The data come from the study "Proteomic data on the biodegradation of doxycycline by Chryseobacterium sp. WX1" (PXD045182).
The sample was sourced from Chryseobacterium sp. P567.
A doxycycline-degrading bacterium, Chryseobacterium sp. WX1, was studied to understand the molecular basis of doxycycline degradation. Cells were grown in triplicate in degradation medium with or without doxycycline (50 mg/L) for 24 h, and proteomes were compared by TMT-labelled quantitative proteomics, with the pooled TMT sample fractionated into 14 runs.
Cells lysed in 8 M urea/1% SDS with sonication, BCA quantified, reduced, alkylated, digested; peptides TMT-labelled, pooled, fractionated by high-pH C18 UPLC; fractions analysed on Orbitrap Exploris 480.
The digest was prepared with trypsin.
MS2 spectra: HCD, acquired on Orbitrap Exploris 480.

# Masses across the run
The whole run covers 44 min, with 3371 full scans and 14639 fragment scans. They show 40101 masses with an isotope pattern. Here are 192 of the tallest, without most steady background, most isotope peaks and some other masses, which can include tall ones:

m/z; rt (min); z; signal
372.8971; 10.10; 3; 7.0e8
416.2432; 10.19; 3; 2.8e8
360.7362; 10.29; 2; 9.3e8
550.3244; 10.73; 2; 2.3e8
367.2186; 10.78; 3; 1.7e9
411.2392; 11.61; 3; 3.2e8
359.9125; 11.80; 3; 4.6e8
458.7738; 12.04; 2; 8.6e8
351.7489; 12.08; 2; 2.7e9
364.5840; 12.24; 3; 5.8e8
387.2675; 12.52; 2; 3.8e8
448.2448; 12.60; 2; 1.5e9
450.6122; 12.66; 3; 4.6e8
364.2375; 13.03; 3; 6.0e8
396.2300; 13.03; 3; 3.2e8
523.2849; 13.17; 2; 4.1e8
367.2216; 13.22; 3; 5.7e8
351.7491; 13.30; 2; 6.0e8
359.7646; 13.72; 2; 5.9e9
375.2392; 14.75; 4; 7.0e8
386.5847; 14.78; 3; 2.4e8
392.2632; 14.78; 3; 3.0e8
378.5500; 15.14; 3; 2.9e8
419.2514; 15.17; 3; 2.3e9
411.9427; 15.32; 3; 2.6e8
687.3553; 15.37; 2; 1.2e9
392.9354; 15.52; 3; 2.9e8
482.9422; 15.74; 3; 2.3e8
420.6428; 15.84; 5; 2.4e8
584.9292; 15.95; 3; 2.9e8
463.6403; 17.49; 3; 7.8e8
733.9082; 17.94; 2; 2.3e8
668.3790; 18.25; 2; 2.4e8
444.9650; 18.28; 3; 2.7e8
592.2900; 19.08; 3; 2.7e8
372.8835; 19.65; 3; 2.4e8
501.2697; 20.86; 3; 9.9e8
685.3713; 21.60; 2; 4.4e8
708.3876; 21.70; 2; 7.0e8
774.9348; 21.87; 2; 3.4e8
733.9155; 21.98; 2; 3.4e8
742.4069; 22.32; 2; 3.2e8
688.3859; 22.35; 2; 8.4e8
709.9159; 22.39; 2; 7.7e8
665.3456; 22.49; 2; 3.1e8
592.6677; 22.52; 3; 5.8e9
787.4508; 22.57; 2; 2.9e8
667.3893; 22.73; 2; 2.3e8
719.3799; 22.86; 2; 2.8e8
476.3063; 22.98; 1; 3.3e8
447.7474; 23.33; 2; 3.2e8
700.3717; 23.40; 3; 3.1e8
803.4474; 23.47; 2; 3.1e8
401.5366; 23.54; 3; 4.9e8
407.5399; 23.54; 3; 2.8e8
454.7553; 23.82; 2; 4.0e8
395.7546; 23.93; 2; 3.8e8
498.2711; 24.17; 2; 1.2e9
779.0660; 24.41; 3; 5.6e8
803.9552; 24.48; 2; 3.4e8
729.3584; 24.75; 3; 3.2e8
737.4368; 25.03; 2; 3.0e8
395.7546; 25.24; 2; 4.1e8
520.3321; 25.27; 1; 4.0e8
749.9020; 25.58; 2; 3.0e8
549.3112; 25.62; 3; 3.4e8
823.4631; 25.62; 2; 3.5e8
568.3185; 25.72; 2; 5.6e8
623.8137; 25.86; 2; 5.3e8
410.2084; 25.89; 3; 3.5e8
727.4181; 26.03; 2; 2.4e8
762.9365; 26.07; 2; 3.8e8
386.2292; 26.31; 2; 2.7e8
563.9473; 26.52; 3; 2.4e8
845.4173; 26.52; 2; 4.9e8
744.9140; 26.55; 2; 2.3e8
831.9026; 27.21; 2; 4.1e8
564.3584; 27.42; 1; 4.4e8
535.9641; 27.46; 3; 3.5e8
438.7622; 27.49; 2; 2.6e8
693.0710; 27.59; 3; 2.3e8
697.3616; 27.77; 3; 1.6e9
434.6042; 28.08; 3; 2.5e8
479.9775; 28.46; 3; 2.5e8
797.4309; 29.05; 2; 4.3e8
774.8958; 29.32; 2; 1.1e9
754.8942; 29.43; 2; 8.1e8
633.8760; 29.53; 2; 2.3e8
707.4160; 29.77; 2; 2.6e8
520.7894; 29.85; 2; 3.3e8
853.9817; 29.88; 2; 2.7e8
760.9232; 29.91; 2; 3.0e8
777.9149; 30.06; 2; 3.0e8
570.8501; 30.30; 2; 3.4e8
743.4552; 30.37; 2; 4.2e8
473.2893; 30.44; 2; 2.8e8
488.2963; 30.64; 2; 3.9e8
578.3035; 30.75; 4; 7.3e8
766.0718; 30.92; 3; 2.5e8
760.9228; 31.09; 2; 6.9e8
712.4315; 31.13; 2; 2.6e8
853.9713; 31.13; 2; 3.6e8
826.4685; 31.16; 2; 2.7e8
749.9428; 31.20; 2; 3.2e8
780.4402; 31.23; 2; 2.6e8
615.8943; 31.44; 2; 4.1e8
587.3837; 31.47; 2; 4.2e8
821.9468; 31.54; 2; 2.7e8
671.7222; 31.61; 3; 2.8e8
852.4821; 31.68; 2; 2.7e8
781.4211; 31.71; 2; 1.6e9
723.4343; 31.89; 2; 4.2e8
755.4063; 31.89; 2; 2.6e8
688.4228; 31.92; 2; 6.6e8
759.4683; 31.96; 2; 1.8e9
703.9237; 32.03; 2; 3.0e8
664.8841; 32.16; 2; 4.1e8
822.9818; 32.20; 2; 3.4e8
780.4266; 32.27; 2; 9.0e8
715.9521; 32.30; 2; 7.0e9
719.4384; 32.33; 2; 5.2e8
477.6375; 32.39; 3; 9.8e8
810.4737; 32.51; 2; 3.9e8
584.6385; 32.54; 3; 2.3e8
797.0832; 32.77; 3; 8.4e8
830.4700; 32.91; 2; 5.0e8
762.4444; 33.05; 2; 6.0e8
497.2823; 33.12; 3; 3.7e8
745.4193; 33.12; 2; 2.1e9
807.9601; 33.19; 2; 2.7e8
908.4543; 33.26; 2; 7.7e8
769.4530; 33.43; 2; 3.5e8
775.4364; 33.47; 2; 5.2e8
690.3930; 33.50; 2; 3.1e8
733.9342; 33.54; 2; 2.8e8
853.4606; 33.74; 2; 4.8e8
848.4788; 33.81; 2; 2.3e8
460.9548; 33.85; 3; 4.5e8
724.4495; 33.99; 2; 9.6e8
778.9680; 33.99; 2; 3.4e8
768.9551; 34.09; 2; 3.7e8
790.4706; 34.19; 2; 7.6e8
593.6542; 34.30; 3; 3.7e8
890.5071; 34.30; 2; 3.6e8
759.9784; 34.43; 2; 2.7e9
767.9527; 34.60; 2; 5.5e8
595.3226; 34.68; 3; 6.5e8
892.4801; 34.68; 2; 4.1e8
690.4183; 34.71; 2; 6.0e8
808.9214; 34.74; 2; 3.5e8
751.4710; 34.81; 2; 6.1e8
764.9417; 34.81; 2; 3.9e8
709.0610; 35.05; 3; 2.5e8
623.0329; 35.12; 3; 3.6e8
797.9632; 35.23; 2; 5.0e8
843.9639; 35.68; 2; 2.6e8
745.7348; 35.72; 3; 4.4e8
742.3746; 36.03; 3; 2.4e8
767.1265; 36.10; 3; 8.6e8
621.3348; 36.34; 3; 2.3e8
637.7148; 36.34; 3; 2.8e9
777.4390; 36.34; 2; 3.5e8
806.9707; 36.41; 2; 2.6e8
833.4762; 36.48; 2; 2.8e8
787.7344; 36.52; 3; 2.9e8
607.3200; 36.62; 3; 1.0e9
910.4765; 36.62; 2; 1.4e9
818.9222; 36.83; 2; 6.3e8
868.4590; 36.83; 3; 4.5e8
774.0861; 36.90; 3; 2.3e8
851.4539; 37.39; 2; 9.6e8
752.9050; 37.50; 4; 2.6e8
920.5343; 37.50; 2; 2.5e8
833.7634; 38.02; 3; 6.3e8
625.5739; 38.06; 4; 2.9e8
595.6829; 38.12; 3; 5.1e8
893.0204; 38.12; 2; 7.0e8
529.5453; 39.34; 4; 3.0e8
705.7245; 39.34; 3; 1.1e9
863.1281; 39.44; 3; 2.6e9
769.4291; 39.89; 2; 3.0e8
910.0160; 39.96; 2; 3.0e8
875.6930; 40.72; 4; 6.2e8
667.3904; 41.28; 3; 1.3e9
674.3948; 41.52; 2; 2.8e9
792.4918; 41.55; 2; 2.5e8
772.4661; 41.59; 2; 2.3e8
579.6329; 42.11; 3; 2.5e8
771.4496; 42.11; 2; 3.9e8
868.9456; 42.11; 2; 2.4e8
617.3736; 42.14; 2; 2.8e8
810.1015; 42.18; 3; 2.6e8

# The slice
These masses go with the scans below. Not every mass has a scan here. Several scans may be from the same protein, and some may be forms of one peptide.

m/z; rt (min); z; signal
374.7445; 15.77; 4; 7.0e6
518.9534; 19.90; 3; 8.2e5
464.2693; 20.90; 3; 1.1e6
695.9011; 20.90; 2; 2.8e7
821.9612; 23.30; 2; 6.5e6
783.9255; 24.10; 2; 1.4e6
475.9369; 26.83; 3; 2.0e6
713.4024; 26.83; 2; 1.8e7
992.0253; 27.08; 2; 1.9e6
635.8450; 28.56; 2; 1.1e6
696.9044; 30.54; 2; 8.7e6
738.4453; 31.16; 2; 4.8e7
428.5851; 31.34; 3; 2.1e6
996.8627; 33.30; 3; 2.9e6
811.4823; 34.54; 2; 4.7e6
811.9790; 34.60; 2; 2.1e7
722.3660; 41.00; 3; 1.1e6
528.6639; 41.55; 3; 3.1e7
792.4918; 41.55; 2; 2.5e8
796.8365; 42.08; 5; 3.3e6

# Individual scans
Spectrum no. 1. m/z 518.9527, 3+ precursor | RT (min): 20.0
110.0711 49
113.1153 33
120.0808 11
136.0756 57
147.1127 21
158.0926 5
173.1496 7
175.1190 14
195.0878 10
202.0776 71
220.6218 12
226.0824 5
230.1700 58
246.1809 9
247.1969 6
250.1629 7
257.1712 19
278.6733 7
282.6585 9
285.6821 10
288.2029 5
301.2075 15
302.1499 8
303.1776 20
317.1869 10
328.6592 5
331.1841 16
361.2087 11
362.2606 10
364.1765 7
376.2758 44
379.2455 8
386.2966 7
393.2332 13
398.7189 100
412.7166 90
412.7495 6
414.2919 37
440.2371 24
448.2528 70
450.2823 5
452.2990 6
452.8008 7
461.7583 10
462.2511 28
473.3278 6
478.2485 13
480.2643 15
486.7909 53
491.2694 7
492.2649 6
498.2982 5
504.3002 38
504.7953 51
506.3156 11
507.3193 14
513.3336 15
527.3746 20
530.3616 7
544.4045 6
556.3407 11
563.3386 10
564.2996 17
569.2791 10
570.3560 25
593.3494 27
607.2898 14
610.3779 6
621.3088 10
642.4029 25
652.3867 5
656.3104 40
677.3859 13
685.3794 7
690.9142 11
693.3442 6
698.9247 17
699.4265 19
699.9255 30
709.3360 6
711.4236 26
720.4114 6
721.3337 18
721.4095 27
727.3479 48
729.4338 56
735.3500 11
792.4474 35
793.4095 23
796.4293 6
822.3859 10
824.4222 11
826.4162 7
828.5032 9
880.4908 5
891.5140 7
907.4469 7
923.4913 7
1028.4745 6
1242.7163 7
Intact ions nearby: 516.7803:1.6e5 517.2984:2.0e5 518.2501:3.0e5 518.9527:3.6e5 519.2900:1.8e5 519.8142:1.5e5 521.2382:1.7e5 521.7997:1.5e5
Candidate peptides:
#1 (tmt)-AILDSVASEHGAR (prob. 0.99)
Peaks accounted for: imm. H = 110.0711, y(1)-NH3 = 158.0926, y(1) = 175.1190, y(4)++ = 220.6218, tag ion = 230.1700, b(1) = 301.2075, y(3) = 303.1776, y(6)++ = 328.6592, y(7)++ = 364.1765, a(2) = 386.2966, b(2) = 414.2919, y(4) = 440.2371, b(3) = 527.3746, y(5) = 569.2791, b(4) = 642.4029, y(6) = 656.3104, y(7)-H2O = 709.3360, b(5)-H2O = 711.4236, y(7) = 727.3479, b(5) = 729.4338, y(8) = 826.4162, b(6) = 828.5032, y(10) = 1028.4745

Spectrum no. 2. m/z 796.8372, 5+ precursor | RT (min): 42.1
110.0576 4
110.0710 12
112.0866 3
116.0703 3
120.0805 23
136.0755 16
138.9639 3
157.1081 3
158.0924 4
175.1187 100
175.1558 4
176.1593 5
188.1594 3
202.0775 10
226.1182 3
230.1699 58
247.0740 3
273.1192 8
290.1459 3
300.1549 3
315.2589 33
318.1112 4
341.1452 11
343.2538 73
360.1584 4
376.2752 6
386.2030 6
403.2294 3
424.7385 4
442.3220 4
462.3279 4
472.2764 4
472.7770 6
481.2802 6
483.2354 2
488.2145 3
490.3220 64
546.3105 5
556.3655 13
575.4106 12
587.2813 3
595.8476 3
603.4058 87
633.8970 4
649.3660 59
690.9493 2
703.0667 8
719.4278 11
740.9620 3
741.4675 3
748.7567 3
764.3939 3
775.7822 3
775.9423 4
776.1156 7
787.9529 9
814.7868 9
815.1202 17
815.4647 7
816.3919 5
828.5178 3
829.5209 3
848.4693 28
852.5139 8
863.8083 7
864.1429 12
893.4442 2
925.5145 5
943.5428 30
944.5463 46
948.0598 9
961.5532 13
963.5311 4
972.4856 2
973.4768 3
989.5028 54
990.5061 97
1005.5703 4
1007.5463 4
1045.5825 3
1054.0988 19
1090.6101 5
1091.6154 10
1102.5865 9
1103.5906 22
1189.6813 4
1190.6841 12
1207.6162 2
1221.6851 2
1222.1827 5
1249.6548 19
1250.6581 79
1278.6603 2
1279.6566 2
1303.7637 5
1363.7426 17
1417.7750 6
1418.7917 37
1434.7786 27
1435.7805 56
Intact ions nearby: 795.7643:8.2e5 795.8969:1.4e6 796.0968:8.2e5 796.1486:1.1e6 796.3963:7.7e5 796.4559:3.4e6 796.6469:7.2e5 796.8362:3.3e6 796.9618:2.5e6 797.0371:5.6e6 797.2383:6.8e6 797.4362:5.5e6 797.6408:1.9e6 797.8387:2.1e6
Candidate peptides:
#1 (tmt)-LVNYELMDALFPTHPN(deam)GQQTTLGK(tmt)PEHLK(tmt) (prob. 0.95)
Peaks accounted for: imm. H = 110.0710, imm. F = 120.0805, imm. Y = 136.0755, tag ion = 230.1699, int DAL = 300.1549, a(1) = 315.2589, int MDA = 318.1112, b(1) = 343.2538, int LMD = 360.1584, y(1) = 376.2752, b(2) = 442.3220, int FPTH = 483.2354, b(3) = 556.3655, y(7)++ = 633.8970, y(15)+++ = 703.0667, b(4) = 719.4278, y(9)++ = 740.9620, y(9)++ iso1 = 741.4675, y(16)+++ = 748.7567, y(18)+++ = 814.7868, y(18)+++ iso1 = 815.1202, b(5) = 848.4693, y(5) = 852.5139, y(19)+++ = 863.8083, y(19)+++ iso1 = 864.1429, b(6)-H2O = 943.5428, y(13)++ = 948.0598, b(6) = 961.5532, y(22)+++ = 963.5311, y(14)++ = 1005.5703, y(15)-NH3++ = 1045.5825, y(15)++ = 1054.0988, b(8) = 1207.6162, y(18)++ = 1221.6851, y(18)++ iso1 = 1222.1827, a(9) = 1250.6581, b(9) = 1278.6603, b(9) iso1 = 1279.6566, y(22)-H2O++ = 1435.7805

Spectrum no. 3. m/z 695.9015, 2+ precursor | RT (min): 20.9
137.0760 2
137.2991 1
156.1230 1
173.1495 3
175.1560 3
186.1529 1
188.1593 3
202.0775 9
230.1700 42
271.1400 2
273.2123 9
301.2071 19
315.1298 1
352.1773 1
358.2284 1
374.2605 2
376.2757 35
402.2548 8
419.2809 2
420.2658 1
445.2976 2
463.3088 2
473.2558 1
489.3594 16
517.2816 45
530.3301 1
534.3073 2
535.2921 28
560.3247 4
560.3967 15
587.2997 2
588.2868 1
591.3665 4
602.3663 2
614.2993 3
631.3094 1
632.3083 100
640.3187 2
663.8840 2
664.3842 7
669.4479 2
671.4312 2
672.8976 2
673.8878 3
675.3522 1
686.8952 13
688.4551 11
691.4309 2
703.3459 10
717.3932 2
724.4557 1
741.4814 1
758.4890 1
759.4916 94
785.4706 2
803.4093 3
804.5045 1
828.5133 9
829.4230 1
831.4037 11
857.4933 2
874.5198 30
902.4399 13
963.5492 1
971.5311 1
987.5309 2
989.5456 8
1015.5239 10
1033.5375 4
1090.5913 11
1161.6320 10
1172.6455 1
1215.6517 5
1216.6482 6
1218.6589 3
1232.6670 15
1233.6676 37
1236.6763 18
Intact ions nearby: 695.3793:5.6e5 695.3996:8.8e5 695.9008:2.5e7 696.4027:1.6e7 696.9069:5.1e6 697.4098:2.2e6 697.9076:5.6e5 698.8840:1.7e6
Candidate peptides:
#1 (tmt)-ATDN(deam)AQALK(tmt) (prob. 0.99)
Peaks accounted for: tag ion = 230.1700, int AQA = 271.1400, a(1) = 273.2123, b(1) = 301.2071, int N(deam)AQ = 315.1298, a(2) = 374.2605, y(1) = 376.2757, b(2) = 402.2548, y(2) = 489.3594, b(3) = 517.2816, y(3) = 560.3967, b(4)-H2O = 614.2993, b(4) = 632.3083, y(4)-NH3 = 671.4312, a(5) = 675.3522, p-H2O++ = 686.8952, y(4) = 688.4551, b(5) = 703.3459, y(5) = 759.4916, a(6) = 803.4093, b(6) = 831.4037, y(6)-NH3 = 857.4933, y(6) = 874.5198, b(7) = 902.4399, y(7)-H2O = 971.5311, a(8) = 987.5309, y(7) = 989.5456, b(8) = 1015.5239, y(8) = 1090.5913

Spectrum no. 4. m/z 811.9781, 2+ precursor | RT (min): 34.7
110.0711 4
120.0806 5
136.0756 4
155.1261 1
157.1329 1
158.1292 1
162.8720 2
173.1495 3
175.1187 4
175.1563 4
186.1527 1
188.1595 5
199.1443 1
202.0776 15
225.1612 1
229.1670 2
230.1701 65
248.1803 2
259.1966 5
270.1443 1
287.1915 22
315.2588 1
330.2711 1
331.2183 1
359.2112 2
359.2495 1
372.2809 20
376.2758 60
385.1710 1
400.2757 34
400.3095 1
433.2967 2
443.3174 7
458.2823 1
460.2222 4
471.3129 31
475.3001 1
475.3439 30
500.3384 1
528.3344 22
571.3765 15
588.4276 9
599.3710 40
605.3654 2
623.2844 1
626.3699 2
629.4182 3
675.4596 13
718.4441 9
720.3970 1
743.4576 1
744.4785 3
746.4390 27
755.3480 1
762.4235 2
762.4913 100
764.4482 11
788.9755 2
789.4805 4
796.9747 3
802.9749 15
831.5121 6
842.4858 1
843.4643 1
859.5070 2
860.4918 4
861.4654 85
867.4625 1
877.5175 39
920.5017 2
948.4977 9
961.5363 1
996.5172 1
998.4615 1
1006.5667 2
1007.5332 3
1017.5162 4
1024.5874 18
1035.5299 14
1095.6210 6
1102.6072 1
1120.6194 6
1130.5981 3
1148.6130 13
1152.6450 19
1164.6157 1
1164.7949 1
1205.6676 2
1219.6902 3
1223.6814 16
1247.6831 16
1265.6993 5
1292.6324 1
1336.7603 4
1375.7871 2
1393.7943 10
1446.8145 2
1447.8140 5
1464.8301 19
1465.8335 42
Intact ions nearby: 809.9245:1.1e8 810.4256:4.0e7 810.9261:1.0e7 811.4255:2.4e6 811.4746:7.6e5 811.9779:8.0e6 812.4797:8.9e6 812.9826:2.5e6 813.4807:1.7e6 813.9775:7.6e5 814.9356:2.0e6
Candidate peptides:
#1 (tmt)-GLAGAFN(deam)SSIVK(tmt) (prob. 0.99)
Peaks accounted for: imm. F = 120.0806, tag ion = 230.1701, a(1) = 259.1966, b(1) = 287.1915, y(1)-NH3 = 359.2495, a(2) = 372.2809, y(1) = 376.2758, b(2) = 400.2757, a(3) = 443.3174, b(3) = 471.3129, y(2) = 475.3439, a(4) = 500.3384, b(4) = 528.3344, a(5) = 571.3765, y(3) = 588.4276, b(5) = 599.3710, y(4) = 675.4596, a(6) = 718.4441, y(5)-H2O = 744.4785, b(6) = 746.4390, y(5) = 762.4913, p-H2O++ = 802.9749, y(6)-H2O = 859.5070, y(6)-NH3 = 860.4918, b(7) = 861.4654, y(6) = 877.5175, a(8) = 920.5017, b(8) = 948.4977, y(7)-H2O = 1006.5667, a(9) = 1007.5332, b(9)-H2O = 1017.5162, y(7) = 1024.5874, b(9) = 1035.5299, y(8) = 1095.6210, a(10) = 1120.6194, b(10)-H2O = 1130.5981, b(10) = 1148.6130, y(9) = 1152.6450, y(10)-H2O = 1205.6676, a(11) = 1219.6902, y(10) = 1223.6814, b(11) = 1247.6831, y(11) = 1336.7603

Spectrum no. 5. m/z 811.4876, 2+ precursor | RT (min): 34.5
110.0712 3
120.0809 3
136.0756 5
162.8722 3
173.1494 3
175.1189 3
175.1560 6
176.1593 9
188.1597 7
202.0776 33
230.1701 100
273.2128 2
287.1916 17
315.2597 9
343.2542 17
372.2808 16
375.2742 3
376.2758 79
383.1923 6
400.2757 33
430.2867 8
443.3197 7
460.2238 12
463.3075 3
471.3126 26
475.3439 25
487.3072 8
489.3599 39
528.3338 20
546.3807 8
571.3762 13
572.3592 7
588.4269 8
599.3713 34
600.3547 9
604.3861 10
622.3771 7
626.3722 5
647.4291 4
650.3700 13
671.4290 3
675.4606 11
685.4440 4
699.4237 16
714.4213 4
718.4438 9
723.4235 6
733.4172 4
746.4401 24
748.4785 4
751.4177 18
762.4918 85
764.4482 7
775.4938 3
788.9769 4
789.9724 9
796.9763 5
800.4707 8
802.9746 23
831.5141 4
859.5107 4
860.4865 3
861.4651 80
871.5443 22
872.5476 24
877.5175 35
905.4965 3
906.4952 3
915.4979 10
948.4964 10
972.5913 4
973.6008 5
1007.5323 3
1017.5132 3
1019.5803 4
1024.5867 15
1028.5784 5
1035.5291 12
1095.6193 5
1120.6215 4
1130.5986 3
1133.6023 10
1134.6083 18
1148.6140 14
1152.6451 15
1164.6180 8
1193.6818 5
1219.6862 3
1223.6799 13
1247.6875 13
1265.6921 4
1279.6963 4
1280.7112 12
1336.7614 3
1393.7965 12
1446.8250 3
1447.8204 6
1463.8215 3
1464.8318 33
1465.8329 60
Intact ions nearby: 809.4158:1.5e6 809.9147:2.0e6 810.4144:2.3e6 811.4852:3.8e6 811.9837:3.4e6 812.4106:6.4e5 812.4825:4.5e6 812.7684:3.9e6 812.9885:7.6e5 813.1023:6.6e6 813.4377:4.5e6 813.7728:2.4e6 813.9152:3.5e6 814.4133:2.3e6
Compared with scan 4, the neutral mass is about 0.98 Da lighter. Recurring here: scan 4's b(4), b(5), b(6), y(1), y(2), y(3), y(4) and y(5). Moved by the same mass: that scan's b(7) to 860.4865.
Candidate peptides:
#1 (tmt)-GLAGAFNSSIVK(tmt) (prob. 0.99)
Peaks accounted for: imm. F = 120.0809, tag ion = 230.1701, b(1) = 287.1916, a(2) = 372.2808, y(1) = 376.2758, b(2) = 400.2757, a(3) = 443.3197, b(3) = 471.3126, y(2) = 475.3439, b(4) = 528.3338, a(5) = 571.3762, y(3) = 588.4269, b(5) = 599.3713, y(4) = 675.4606, a(6) = 718.4438, b(6) = 746.4401, y(5) = 762.4918, p-NH3++ = 802.9746, y(6)-NH3 = 859.5107, b(7) = 860.4865, b(9)-NH3 = 1017.5132, b(10)-NH3 = 1130.5986

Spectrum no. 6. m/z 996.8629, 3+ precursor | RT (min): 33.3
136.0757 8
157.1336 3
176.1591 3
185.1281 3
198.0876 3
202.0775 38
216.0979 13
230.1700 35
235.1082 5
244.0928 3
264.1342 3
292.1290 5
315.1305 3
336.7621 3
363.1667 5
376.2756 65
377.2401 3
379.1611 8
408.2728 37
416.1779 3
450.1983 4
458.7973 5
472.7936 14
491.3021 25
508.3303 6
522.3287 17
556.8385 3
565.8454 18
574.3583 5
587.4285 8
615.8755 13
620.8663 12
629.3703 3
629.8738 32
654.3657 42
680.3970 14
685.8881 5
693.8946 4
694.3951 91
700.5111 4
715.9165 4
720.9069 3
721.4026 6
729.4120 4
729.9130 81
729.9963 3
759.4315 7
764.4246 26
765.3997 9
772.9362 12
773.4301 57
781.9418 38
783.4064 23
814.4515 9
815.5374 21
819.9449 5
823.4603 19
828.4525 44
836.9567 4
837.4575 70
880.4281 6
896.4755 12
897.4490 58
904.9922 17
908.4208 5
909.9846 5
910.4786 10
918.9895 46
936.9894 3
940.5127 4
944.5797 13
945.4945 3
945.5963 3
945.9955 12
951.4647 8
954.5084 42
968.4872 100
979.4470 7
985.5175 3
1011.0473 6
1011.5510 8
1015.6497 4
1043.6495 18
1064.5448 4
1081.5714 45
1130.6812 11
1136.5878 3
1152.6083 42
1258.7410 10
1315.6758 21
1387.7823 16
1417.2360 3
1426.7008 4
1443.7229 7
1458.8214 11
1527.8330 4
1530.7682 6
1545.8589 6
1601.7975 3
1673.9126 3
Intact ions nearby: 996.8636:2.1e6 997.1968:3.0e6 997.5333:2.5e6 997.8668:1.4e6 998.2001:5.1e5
Candidate peptides:
#1 (tmt)-K(tmt)IDEVSQEASQYAIANEYDK(tmt) (prob. 0.99)
Peaks accounted for: imm. Y = 136.0757, int AI-CO = 157.1336, int AI = 185.1281, int SQ-H2O = 198.0876, int SQ = 216.0979, tag ion = 230.1700, int YA = 235.1082, int NE = 244.0928, int QY-CO = 264.1342, int QY = 292.1290, int ANE = 315.1305, int QYA = 363.1667, y(1) = 376.2756, int SQY = 379.1611, b(3)++ = 408.2728, int SQEA = 416.1779, int ASQY = 450.1983, b(4)++ = 472.7936, y(2) = 491.3021, b(5)++ = 522.3287, b(6)-H2O++ = 556.8385, b(6)++ = 565.8454, b(1) = 587.4285, b(7)-H2O++ = 620.8663, b(7)++ = 629.8738, y(3) = 654.3657, b(8)-NH3++ = 685.8881, b(8)++ = 694.3951, b(2) = 700.5111, b(9)-H2O++ = 720.9069, b(9)-NH3++ = 721.4026, b(9)++ = 729.9130, b(10)-H2O++ = 764.4246, y(4)-H2O = 765.3997, b(10)++ = 773.4301, y(4) = 783.4064, b(3) = 815.5374, b(11)-H2O++ = 828.4525, b(11)++ = 837.4575, y(5)-NH3 = 880.4281, y(5) = 897.4490, b(12)-H2O++ = 909.9846, b(12)-NH3++ = 910.4786, b(12)++ = 918.9895, b(4) = 944.5797, b(13)-H2O++ = 945.4945, b(13)-NH3++ = 945.9955, y(6)-NH3 = 951.4647, b(13)++ = 954.5084, y(6) = 968.4872, b(14)++ = 1011.0473, b(14)++ iso1 = 1011.5510, a(5) = 1015.6497, b(5) = 1043.6495, y(7)-NH3 = 1064.5448, y(7) = 1081.5714, b(6) = 1130.6812, y(8) = 1152.6083, b(7) = 1258.7410, y(9) = 1315.6758, b(8) = 1387.7823, y(10)-NH3 = 1426.7008, y(10) = 1443.7229, b(9) = 1458.8214, b(10)-H2O = 1527.8330, y(11) = 1530.7682, b(10) = 1545.8589, y(12) = 1601.7975, b(11) = 1673.9126

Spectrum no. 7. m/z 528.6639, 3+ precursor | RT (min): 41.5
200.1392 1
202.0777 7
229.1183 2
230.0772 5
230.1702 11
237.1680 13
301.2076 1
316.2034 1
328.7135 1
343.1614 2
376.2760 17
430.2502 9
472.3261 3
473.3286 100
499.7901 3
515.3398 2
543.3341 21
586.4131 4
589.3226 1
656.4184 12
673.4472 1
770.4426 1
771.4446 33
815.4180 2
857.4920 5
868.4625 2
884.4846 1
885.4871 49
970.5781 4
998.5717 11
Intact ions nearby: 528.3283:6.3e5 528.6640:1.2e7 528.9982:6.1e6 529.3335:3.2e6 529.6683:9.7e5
Candidate peptides:
#1 (tmt)-AEILDNLIPK(tmt) (prob. 0.99)
Peaks accounted for: int LD = 229.1183, int DN = 230.0772, tag ion = 230.1702, y(2)++ = 237.1680, b(1) = 301.2076, int LDN = 343.1614, y(1) = 376.2760, b(2) = 430.2502, y(2) = 473.3286, a(3) = 515.3398, b(3) = 543.3341, y(3) = 586.4131, b(4) = 656.4184, b(5) = 771.4446, a(6) = 857.4920, b(6)-NH3 = 868.4625, b(6) = 885.4871, a(7) = 970.5781, b(7) = 998.5717

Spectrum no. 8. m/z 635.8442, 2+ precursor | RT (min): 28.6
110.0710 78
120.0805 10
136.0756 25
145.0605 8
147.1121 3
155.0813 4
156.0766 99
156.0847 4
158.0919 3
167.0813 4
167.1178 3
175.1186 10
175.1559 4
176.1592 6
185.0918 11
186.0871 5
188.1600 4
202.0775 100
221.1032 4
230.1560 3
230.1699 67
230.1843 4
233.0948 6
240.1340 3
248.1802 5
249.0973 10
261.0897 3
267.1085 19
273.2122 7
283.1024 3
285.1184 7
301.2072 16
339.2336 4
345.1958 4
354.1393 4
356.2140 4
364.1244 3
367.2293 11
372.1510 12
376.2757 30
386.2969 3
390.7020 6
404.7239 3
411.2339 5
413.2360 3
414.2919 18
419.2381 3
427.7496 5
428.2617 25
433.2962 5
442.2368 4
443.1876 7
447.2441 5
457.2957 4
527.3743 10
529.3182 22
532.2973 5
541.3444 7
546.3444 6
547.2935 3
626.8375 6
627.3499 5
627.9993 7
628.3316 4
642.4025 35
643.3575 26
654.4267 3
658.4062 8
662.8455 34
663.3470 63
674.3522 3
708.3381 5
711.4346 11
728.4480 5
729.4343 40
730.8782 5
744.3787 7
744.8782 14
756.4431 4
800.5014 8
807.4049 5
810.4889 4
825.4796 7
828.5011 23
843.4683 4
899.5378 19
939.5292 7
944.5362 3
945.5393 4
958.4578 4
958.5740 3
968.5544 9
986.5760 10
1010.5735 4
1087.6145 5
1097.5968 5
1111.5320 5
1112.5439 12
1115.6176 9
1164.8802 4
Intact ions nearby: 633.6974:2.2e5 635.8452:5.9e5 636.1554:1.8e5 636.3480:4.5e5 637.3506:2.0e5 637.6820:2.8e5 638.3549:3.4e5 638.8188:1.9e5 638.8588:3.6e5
Compared with scan 1, the neutral mass is about 284.16 Da lighter. The peaks in common include scan 1's b(1), b(2), b(3), b(4), b(5) and b(6). Moved by the same mass: that scan's y(4) to 156.0766 (y(1) here), y(5) to 285.1184 (y(2) here), y(6) to 372.1510 (y(3) here), y(7) to 443.1876 (y(4) here).
Candidate peptides:
#1 (tmt)-AILDSVASEH (prob. 0.99)
Peaks accounted for: imm. H = 110.0710, y(1) = 156.0766, tag ion = 230.1699, y(2)-H2O = 267.1085, a(1) = 273.2122, y(2) = 285.1184, b(1) = 301.2072, y(3)-H2O = 354.1393, y(3) = 372.1510, a(2) = 386.2969, b(2) = 414.2919, y(4) = 443.1876, b(3) = 527.3743, p-H2O++ = 626.8375, b(4) = 642.4025, b(5) = 729.4343, a(6) = 800.5014, b(6)-H2O = 810.4889, b(6) = 828.5011, b(7) = 899.5378, a(8) = 958.5740, b(8)-H2O = 968.5544, b(8) = 986.5760, a(9) = 1087.6145, b(9)-H2O = 1097.5968, b(9) = 1115.6176

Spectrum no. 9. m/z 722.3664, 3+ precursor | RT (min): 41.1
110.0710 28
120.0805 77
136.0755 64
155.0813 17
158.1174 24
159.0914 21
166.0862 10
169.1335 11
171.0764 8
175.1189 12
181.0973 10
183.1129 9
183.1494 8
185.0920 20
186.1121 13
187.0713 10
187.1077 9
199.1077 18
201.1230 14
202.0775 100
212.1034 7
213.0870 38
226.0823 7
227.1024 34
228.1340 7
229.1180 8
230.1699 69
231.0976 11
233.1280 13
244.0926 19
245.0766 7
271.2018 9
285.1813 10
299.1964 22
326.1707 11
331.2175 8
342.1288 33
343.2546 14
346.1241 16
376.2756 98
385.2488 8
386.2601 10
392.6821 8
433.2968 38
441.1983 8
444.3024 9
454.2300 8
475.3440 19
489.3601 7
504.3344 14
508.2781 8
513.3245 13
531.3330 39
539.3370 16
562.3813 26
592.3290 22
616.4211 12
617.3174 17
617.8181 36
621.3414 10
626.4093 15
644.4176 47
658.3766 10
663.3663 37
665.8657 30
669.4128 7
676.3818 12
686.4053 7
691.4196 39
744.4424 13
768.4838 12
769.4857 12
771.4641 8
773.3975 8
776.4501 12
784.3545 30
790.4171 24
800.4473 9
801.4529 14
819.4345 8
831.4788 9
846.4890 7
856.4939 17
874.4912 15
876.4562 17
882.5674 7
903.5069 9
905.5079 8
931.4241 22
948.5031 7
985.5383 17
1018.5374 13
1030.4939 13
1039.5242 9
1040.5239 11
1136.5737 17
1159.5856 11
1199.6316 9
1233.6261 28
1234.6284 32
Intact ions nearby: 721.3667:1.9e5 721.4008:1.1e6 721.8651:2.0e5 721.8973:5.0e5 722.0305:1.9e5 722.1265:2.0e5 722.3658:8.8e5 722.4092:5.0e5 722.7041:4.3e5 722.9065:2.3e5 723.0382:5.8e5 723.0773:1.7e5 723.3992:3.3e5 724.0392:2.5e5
Candidate peptides:
#1 (tmt)-FMM(ox)EFVTEDVESVK(tmt) (prob. 0.95)
Peaks accounted for: imm. F = 120.0805, tag ion = 230.1699, y(1) = 376.2756, y(2) = 475.3440, b(2) = 508.2781, y(3) = 562.3813, y(4) = 691.4196, b(4) = 784.3545, y(6) = 905.5079, b(5) = 931.4241, b(6) = 1030.4939

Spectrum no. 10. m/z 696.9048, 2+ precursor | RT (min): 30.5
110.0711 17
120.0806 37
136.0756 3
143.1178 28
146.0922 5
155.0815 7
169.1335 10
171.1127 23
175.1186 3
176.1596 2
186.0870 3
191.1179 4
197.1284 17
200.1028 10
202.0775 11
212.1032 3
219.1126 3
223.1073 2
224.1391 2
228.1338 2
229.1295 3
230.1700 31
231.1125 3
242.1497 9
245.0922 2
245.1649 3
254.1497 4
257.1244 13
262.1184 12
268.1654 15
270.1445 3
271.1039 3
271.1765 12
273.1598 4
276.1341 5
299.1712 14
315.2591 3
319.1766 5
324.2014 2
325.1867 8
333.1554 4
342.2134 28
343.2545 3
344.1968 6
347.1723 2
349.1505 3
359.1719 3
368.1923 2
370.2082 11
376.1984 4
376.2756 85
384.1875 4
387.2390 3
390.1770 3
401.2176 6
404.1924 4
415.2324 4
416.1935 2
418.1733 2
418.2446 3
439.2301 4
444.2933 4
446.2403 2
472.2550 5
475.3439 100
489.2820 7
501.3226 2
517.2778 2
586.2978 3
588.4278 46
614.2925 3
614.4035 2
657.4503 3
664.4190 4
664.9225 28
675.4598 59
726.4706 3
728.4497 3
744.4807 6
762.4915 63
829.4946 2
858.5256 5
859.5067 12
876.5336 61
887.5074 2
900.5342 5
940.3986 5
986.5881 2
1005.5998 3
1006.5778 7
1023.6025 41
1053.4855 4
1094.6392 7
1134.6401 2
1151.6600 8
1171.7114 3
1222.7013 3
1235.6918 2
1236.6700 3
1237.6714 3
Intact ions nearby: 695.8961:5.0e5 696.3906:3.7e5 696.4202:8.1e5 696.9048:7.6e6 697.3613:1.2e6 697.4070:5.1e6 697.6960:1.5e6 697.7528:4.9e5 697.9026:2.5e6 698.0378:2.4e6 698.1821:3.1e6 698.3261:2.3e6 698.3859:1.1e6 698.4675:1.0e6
Against scan 5, this peptide measures about 229.17 Da lighter. Recurring here: scan 5's y(1), y(2), y(3), y(4) and y(5). Moved by the same mass: scan 5's b(2) to 171.1127, b(3) to 242.1497, b(4) to 299.1712, b(5) to 370.2082, b(6) to 517.2778.
Candidate peptides:
#1 GLAGAFNSSIVK(tmt) (prob. 0.99)
Peaks accounted for: imm. F = 120.0806, a(2) = 143.1178, b(2) = 171.1127, int AF-CO = 191.1179, int AGA = 200.1028, int AF = 219.1126, b(3)-H2O = 224.1391, tag ion = 230.1700, b(3) = 242.1497, int FN = 262.1184, a(4) = 271.1765, int GAF = 276.1341, b(4) = 299.1712, int AFN = 333.1554, a(5) = 342.2134, int AGAF = 347.1723, int FNS = 349.1505, b(5) = 370.2082, y(1) = 376.2756, int GAFN = 390.1770, y(2) = 475.3439, a(6) = 489.2820, b(6) = 517.2778, y(3) = 588.4278, b(7)-NH3 = 614.2925, y(4)-H2O = 657.4503, y(4) = 675.4598, y(5)-H2O = 744.4807, y(5) = 762.4915, y(6)-H2O = 858.5256, y(6)-NH3 = 859.5067, y(6) = 876.5336, y(7)-H2O = 1005.5998, y(7)-NH3 = 1006.5778, y(7) = 1023.6025, y(8) = 1094.6392, y(9)-NH3 = 1134.6401, y(9) = 1151.6600, y(10) = 1222.7013

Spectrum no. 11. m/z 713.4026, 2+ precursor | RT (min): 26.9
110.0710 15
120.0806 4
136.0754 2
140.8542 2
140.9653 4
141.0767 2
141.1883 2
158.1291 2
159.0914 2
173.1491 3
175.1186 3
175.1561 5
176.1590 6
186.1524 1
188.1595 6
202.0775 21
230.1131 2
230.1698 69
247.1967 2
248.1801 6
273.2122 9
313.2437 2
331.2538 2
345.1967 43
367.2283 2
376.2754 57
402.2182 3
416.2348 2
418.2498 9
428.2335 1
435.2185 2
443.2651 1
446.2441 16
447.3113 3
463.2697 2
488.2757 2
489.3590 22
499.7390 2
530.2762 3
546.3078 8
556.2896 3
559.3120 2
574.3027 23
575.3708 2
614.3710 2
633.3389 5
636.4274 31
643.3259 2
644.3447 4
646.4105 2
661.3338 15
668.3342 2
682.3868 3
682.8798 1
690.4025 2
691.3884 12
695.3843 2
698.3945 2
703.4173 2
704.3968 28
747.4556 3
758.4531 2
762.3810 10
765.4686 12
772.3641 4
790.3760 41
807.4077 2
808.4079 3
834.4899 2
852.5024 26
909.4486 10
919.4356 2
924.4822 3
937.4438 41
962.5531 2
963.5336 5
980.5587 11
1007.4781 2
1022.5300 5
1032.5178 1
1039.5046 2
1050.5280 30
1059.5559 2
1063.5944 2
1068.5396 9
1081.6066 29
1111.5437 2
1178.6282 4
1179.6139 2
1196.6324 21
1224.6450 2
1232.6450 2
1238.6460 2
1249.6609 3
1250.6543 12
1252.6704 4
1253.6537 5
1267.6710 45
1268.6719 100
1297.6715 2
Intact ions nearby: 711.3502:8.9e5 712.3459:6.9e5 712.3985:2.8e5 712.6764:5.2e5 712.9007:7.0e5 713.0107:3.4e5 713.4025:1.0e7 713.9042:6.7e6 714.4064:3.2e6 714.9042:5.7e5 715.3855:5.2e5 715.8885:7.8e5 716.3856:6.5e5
Candidate peptides:
#1 (tmt)-DTQSEFLK(tmt) (prob. 0.99)
Peaks accounted for: imm. F = 120.0806, int TQ = 230.1131, tag ion = 230.1698, b(1) = 345.1967, y(1) = 376.2754, a(2) = 418.2498, b(2)-H2O = 428.2335, b(2) = 446.2441, y(2) = 489.3590, a(3) = 546.3078, b(3)-H2O = 556.2896, b(3) = 574.3027, a(4) = 633.3389, y(3) = 636.4274, b(4)-H2O = 643.3259, b(4) = 661.3338, p-H2O++ = 704.3968, y(4)-H2O = 747.4556, a(5) = 762.3810, y(4) = 765.4686, b(5)-H2O = 772.3641, b(5) = 790.3760, y(5)-H2O = 834.4899, y(5) = 852.5024, a(6) = 909.4486, b(6)-H2O = 919.4356, b(6) = 937.4438, y(6)-H2O = 962.5531, y(6)-NH3 = 963.5336, y(6) = 980.5587, a(7) = 1022.5300, b(7)-H2O = 1032.5178, b(7) = 1050.5280, y(7)-H2O = 1063.5944, y(7) = 1081.6066

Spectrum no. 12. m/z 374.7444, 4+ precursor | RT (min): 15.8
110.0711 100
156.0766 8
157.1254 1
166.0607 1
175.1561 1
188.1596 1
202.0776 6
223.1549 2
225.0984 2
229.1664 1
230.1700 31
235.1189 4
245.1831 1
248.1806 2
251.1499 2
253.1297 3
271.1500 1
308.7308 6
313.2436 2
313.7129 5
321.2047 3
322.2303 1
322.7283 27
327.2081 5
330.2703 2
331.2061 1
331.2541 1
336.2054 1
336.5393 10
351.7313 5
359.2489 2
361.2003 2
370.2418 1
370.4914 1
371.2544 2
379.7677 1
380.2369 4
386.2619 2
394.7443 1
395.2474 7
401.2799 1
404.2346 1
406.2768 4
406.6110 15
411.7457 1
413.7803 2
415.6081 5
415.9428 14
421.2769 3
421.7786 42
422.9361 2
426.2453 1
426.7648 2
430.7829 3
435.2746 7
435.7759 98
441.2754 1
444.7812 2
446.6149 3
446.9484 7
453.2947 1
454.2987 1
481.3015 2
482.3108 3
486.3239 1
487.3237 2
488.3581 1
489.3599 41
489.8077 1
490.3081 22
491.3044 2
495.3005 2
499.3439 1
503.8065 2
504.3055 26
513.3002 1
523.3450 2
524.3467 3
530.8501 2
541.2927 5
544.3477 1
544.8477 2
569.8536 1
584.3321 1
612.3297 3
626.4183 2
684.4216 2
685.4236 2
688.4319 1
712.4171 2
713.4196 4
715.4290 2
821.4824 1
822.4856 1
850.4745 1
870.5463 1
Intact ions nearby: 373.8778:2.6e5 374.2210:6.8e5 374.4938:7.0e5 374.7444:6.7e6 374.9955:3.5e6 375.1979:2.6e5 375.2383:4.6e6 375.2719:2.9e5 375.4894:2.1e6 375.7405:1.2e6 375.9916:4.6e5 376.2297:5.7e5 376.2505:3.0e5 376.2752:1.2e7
Candidate peptides:
#1 (tmt)-GK(tmt)PEHLK(tmt) (prob. 0.75)
Peaks accounted for: imm. H = 110.0711, int HL-CO = 223.1549, tag ion = 230.1700, y(2)++ = 245.1831, int HL = 251.1499, y(3)++ = 313.7129, b(2)++ = 322.7283, b(5)+++ = 336.5393, y(1)-NH3 = 359.2489, p-H2O++++ = 370.2418, p-NH3++++ = 370.4914, b(3)++ = 371.2544, y(5)++ = 426.7648, b(4)++ = 435.7759, y(2) = 489.3599, b(5)-H2O++ = 495.3005, b(5)++ = 504.3055, y(3) = 626.4183, b(4) = 870.5463

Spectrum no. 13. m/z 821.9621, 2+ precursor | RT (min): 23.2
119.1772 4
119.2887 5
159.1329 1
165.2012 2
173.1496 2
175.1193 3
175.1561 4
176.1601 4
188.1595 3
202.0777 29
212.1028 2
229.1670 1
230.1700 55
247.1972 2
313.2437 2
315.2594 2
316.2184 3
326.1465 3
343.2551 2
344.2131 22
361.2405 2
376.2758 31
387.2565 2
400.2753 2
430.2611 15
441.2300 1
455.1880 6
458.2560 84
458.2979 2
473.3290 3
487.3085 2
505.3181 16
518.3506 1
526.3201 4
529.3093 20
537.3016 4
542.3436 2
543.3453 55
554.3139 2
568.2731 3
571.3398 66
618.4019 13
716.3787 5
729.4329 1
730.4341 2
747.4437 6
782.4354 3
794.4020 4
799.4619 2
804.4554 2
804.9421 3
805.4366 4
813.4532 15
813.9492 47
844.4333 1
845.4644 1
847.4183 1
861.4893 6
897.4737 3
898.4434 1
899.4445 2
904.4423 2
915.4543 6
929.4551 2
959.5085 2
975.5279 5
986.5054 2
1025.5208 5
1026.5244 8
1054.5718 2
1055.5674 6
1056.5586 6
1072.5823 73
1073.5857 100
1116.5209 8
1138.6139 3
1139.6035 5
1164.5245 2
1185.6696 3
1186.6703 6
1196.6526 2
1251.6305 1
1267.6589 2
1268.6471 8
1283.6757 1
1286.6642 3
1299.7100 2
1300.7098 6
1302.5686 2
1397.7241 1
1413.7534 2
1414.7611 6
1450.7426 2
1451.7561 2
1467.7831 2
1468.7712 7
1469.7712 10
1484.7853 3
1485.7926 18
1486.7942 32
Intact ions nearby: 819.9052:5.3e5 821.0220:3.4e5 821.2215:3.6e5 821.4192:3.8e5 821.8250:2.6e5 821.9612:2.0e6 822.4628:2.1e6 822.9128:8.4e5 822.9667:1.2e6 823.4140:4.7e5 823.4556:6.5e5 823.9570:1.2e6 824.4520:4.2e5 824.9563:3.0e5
Candidate peptides:
#1 (tmt)-NNIPNNELEK(tmt) (prob. 0.99)
Peaks accounted for: int PN = 212.1028, tag ion = 230.1700, a(1) = 316.2184, int PNN = 326.1465, b(1) = 344.2131, y(1) = 376.2758, a(2) = 430.2611, b(2)-NH3 = 441.2300, int PNNE = 455.1880, b(2) = 458.2560, y(2)-H2O = 487.3085, y(2) = 505.3181, a(3) = 543.3453, b(3)-NH3 = 554.3139, int PNNEL = 568.2731, b(3) = 571.3398, y(3) = 618.4019, y(4)-H2O = 729.4329, y(4) = 747.4437, b(5) = 782.4354, p-NH3++ = 813.4532, y(5) = 861.4893, y(6) = 975.5279, b(7) = 1025.5208, y(7)-H2O = 1054.5718, y(7) = 1072.5823, b(8) = 1138.6139, y(8) = 1185.6696, b(9) = 1267.6589, y(9) = 1299.7100

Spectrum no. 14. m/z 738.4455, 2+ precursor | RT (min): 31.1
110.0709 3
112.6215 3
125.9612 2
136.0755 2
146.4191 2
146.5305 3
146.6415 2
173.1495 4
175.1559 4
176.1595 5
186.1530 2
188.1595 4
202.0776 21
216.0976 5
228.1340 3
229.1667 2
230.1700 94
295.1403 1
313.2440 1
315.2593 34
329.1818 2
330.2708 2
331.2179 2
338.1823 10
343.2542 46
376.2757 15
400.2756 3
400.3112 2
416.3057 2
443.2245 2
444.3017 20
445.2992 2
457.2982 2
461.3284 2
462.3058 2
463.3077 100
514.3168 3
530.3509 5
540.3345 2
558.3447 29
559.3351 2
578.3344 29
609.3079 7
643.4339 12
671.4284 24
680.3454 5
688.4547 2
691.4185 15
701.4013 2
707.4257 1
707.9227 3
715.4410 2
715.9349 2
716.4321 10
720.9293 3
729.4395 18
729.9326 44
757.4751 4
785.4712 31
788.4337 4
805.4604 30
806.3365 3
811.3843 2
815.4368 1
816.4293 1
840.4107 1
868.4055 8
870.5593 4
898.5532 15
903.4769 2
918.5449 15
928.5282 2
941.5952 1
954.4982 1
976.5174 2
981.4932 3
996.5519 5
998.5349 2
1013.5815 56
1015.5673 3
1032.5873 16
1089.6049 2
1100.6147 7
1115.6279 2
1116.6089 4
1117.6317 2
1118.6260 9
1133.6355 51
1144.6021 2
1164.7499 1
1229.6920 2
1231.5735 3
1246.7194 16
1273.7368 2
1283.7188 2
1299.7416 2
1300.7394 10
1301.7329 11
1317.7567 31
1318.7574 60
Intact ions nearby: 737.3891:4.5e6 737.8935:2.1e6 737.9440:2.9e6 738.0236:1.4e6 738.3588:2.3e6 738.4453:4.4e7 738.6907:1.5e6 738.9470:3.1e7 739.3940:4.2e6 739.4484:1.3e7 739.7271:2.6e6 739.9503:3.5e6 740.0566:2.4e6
Candidate peptides:
#1 (tmt)-ITNLNIDSK(tmt) (prob. 0.99)
Peaks accounted for: int TN = 216.0976, int NL = 228.1340, tag ion = 230.1700, a(1) = 315.2593, int TNL = 329.1818, b(1) = 343.2542, y(1) = 376.2757, a(2) = 416.3057, int TNLN = 443.2245, b(2) = 444.3017, y(2)-H2O = 445.2992, y(2) = 463.3077, a(3) = 530.3509, b(3)-H2O = 540.3345, b(3) = 558.3447, y(3) = 578.3344, a(4) = 643.4339, b(4) = 671.4284, y(4) = 691.4185, p-H2O++ = 729.4395, p-NH3++ = 729.9326, a(5) = 757.4751, b(5) = 785.4712, y(5)-NH3 = 788.4337, y(5) = 805.4604, a(6) = 870.5593, b(6) = 898.5532, y(6) = 918.5449, b(7)-NH3 = 996.5519, b(7) = 1013.5815, y(7)-NH3 = 1015.5673, y(7) = 1032.5873, b(8) = 1100.6147, y(8)-H2O = 1115.6279, y(8)-NH3 = 1116.6089, y(8) = 1133.6355

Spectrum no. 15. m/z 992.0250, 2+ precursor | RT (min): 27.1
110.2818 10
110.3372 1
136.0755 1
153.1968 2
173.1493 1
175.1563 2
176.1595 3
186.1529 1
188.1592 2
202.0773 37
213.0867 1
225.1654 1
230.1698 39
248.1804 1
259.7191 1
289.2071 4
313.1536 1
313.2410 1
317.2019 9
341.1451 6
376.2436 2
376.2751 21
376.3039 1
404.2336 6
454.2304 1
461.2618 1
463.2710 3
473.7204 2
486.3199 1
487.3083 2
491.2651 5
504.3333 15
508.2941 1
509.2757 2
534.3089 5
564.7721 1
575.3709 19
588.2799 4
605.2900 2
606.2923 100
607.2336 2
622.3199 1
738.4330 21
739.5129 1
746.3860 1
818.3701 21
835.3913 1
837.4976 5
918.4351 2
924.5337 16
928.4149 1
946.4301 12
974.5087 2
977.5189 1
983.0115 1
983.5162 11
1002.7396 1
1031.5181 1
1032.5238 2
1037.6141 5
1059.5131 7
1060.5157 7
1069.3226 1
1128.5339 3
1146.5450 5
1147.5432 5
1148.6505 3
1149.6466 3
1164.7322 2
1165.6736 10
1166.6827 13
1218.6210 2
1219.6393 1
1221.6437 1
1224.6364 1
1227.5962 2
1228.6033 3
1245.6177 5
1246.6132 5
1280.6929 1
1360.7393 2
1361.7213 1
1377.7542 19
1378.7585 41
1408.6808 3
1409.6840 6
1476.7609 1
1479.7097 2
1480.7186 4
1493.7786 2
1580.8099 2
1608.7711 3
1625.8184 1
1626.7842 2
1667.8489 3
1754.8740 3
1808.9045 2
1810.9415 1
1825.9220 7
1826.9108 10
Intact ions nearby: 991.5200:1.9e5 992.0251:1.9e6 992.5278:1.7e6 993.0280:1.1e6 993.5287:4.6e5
Candidate peptides:
#1 (tmt)-SSSDPDQISVYAQK(tmt) (prob. 0.99)
Peaks accounted for: imm. Y = 136.0755, int DP = 213.0867, tag ion = 230.1698, a(1) = 289.2071, b(1) = 317.2019, int PDQ = 341.1451, y(1) = 376.2751, b(2) = 404.2336, int PDQI = 454.2304, a(3) = 463.2710, y(2)-H2O = 486.3199, y(2)-NH3 = 487.3083, b(3) = 491.2651, y(2) = 504.3333, y(3) = 575.3709, b(4)-H2O = 588.2799, b(4) = 606.2923, y(4) = 738.4330, b(6) = 818.3701, y(5) = 837.4976, a(7) = 918.4351, y(6) = 924.5337, b(7)-H2O = 928.4149, b(7) = 946.4301, p-H2O++ = 983.0115, p-NH3++ = 983.5162, a(8) = 1031.5181, a(8) iso1 = 1032.5238, y(7) = 1037.6141, b(8) = 1059.5131, b(8) iso1 = 1060.5157, b(9)-H2O = 1128.5339, b(9) = 1146.5450, b(9) iso1 = 1147.5432, y(8)-NH3 = 1148.6505, y(8)-NH3 iso1 = 1149.6466, y(8) = 1165.6736, y(8) iso1 = 1166.6827, b(10)-H2O = 1227.5962, b(10)-H2O iso1 = 1228.6033, b(10) = 1245.6177, b(10) iso1 = 1246.6132, y(9) = 1280.6929, y(10)-NH3 = 1360.7393, y(10) = 1377.7542, b(11) = 1408.6808, b(12) = 1479.7097

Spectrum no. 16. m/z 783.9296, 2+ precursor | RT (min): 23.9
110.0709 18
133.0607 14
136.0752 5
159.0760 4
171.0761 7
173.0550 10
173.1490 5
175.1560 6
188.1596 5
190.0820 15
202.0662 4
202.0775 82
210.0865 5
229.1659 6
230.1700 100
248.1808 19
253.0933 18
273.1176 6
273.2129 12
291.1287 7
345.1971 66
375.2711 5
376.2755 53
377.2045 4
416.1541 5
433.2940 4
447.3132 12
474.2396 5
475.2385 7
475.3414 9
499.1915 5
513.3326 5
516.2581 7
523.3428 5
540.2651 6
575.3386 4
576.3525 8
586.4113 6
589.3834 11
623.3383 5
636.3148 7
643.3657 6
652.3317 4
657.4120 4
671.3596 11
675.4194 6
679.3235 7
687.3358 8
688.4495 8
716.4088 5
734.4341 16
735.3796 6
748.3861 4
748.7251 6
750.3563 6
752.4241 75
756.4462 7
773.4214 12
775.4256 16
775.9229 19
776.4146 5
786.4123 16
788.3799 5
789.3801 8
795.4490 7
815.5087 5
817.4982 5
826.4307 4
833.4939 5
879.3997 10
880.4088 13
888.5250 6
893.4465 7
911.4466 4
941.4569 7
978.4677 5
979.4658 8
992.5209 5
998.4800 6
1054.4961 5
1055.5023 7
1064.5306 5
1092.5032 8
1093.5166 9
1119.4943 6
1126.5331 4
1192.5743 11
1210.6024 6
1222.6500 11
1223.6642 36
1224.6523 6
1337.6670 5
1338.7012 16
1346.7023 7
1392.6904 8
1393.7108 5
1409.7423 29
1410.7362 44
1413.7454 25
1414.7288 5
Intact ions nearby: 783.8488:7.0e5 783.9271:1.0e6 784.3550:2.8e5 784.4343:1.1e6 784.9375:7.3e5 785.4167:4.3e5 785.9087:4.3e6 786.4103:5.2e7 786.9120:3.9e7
Candidate peptides:
#1 (tmt)-N(deam)GNYAEVNVK(tmt) (prob. 0.99)
Peaks accounted for: imm. Y = 136.0752, tag ion = 230.1700, b(1) = 345.1971, y(1) = 376.2755, y(2) = 475.3414, b(3) = 516.2581, y(3) = 589.3834, b(4) = 679.3235, y(4) = 688.4495, b(5) = 750.3563, p-NH3++ = 775.4256, p-NH3++ iso1 = 775.9229, y(5) = 817.4982, b(6) = 879.3997, y(6) = 888.5250, b(7) = 978.4677, b(8) = 1092.5032, y(9) = 1222.6500

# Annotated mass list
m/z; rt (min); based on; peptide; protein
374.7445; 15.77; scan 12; (tmt)-GK(tmt)PEHLK(tmt) (uncertain); Insulinase family protein (A0A411DN86), if the peptide is right
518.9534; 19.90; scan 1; (tmt)-AILDSVASEHGAR; atpG
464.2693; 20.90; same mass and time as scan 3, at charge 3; (tmt)-ATDN(deam)AQALK(tmt); atpG
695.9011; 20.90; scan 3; (tmt)-ATDN(deam)AQALK(tmt); atpG
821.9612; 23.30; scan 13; (tmt)-NNIPNNELEK(tmt); Insulinase family protein (A0A411DN86)
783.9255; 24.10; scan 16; (tmt)-N(deam)GNYAEVNVK(tmt); DUF2807 domain-containing protein (A0A411DN89)
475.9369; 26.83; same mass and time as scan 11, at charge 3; (tmt)-DTQSEFLK(tmt); Insulinase family protein (A0A411DN86)
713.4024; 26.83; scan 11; (tmt)-DTQSEFLK(tmt); Insulinase family protein (A0A411DN86)
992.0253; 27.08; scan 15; (tmt)-SSSDPDQISVYAQK(tmt); atpG
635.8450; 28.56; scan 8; (tmt)-AILDSVASEH; atpG
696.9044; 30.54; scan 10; GLAGAFNSSIVK(tmt); atpG
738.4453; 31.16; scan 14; (tmt)-ITNLNIDSK(tmt); DUF2807 domain-containing protein (A0A411DN89)
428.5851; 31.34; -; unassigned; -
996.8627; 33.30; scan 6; (tmt)-K(tmt)IDEVSQEASQYAIANEYDK(tmt); Insulinase family protein (A0A411DN86)
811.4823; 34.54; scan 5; (tmt)-GLAGAFNSSIVK(tmt); atpG
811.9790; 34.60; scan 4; (tmt)-GLAGAFN(deam)SSIVK(tmt); atpG
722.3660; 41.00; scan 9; (tmt)-FMM(ox)EFVTEDVESVK(tmt); DUF3341 domain-containing protein (A0A1Z3W6S6)
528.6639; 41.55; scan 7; (tmt)-AEILDNLIPK(tmt); atpG
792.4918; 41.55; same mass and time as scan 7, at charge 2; (tmt)-AEILDNLIPK(tmt); atpG
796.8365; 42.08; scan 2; (tmt)-LVNYELMDALFPTHPN(deam)GQQTTLGK(tmt)PEHLK(tmt); Insulinase family protein (A0A411DN86)

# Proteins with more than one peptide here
- Scans 1, 3, 4, 5, 7, 8, 10 and 15: 6 peptides of ATP synthase gamma chain (atpG, A0A411DIA2, Chryseobacterium indologenes). These scans cover residues 58-71, 87-98, 210-219, 228-240 and 247-255 of its 287 residues.
- Scans 2, 6, 11 and 13: 4 peptides of Insulinase family protein (EU348_11810, A0A411DN86, Chryseobacterium indologenes). These scans cover residues 123-142, 165-174, 212-240 and 505-512 of its 955 residues. Scan 12 may belong here too.
- Scans 14 and 16: 2 peptides of DUF2807 domain-containing protein (EU348_11385, A0A411DN89, Chryseobacterium indologenes). These scans cover residues 178-196 of its 233 residues.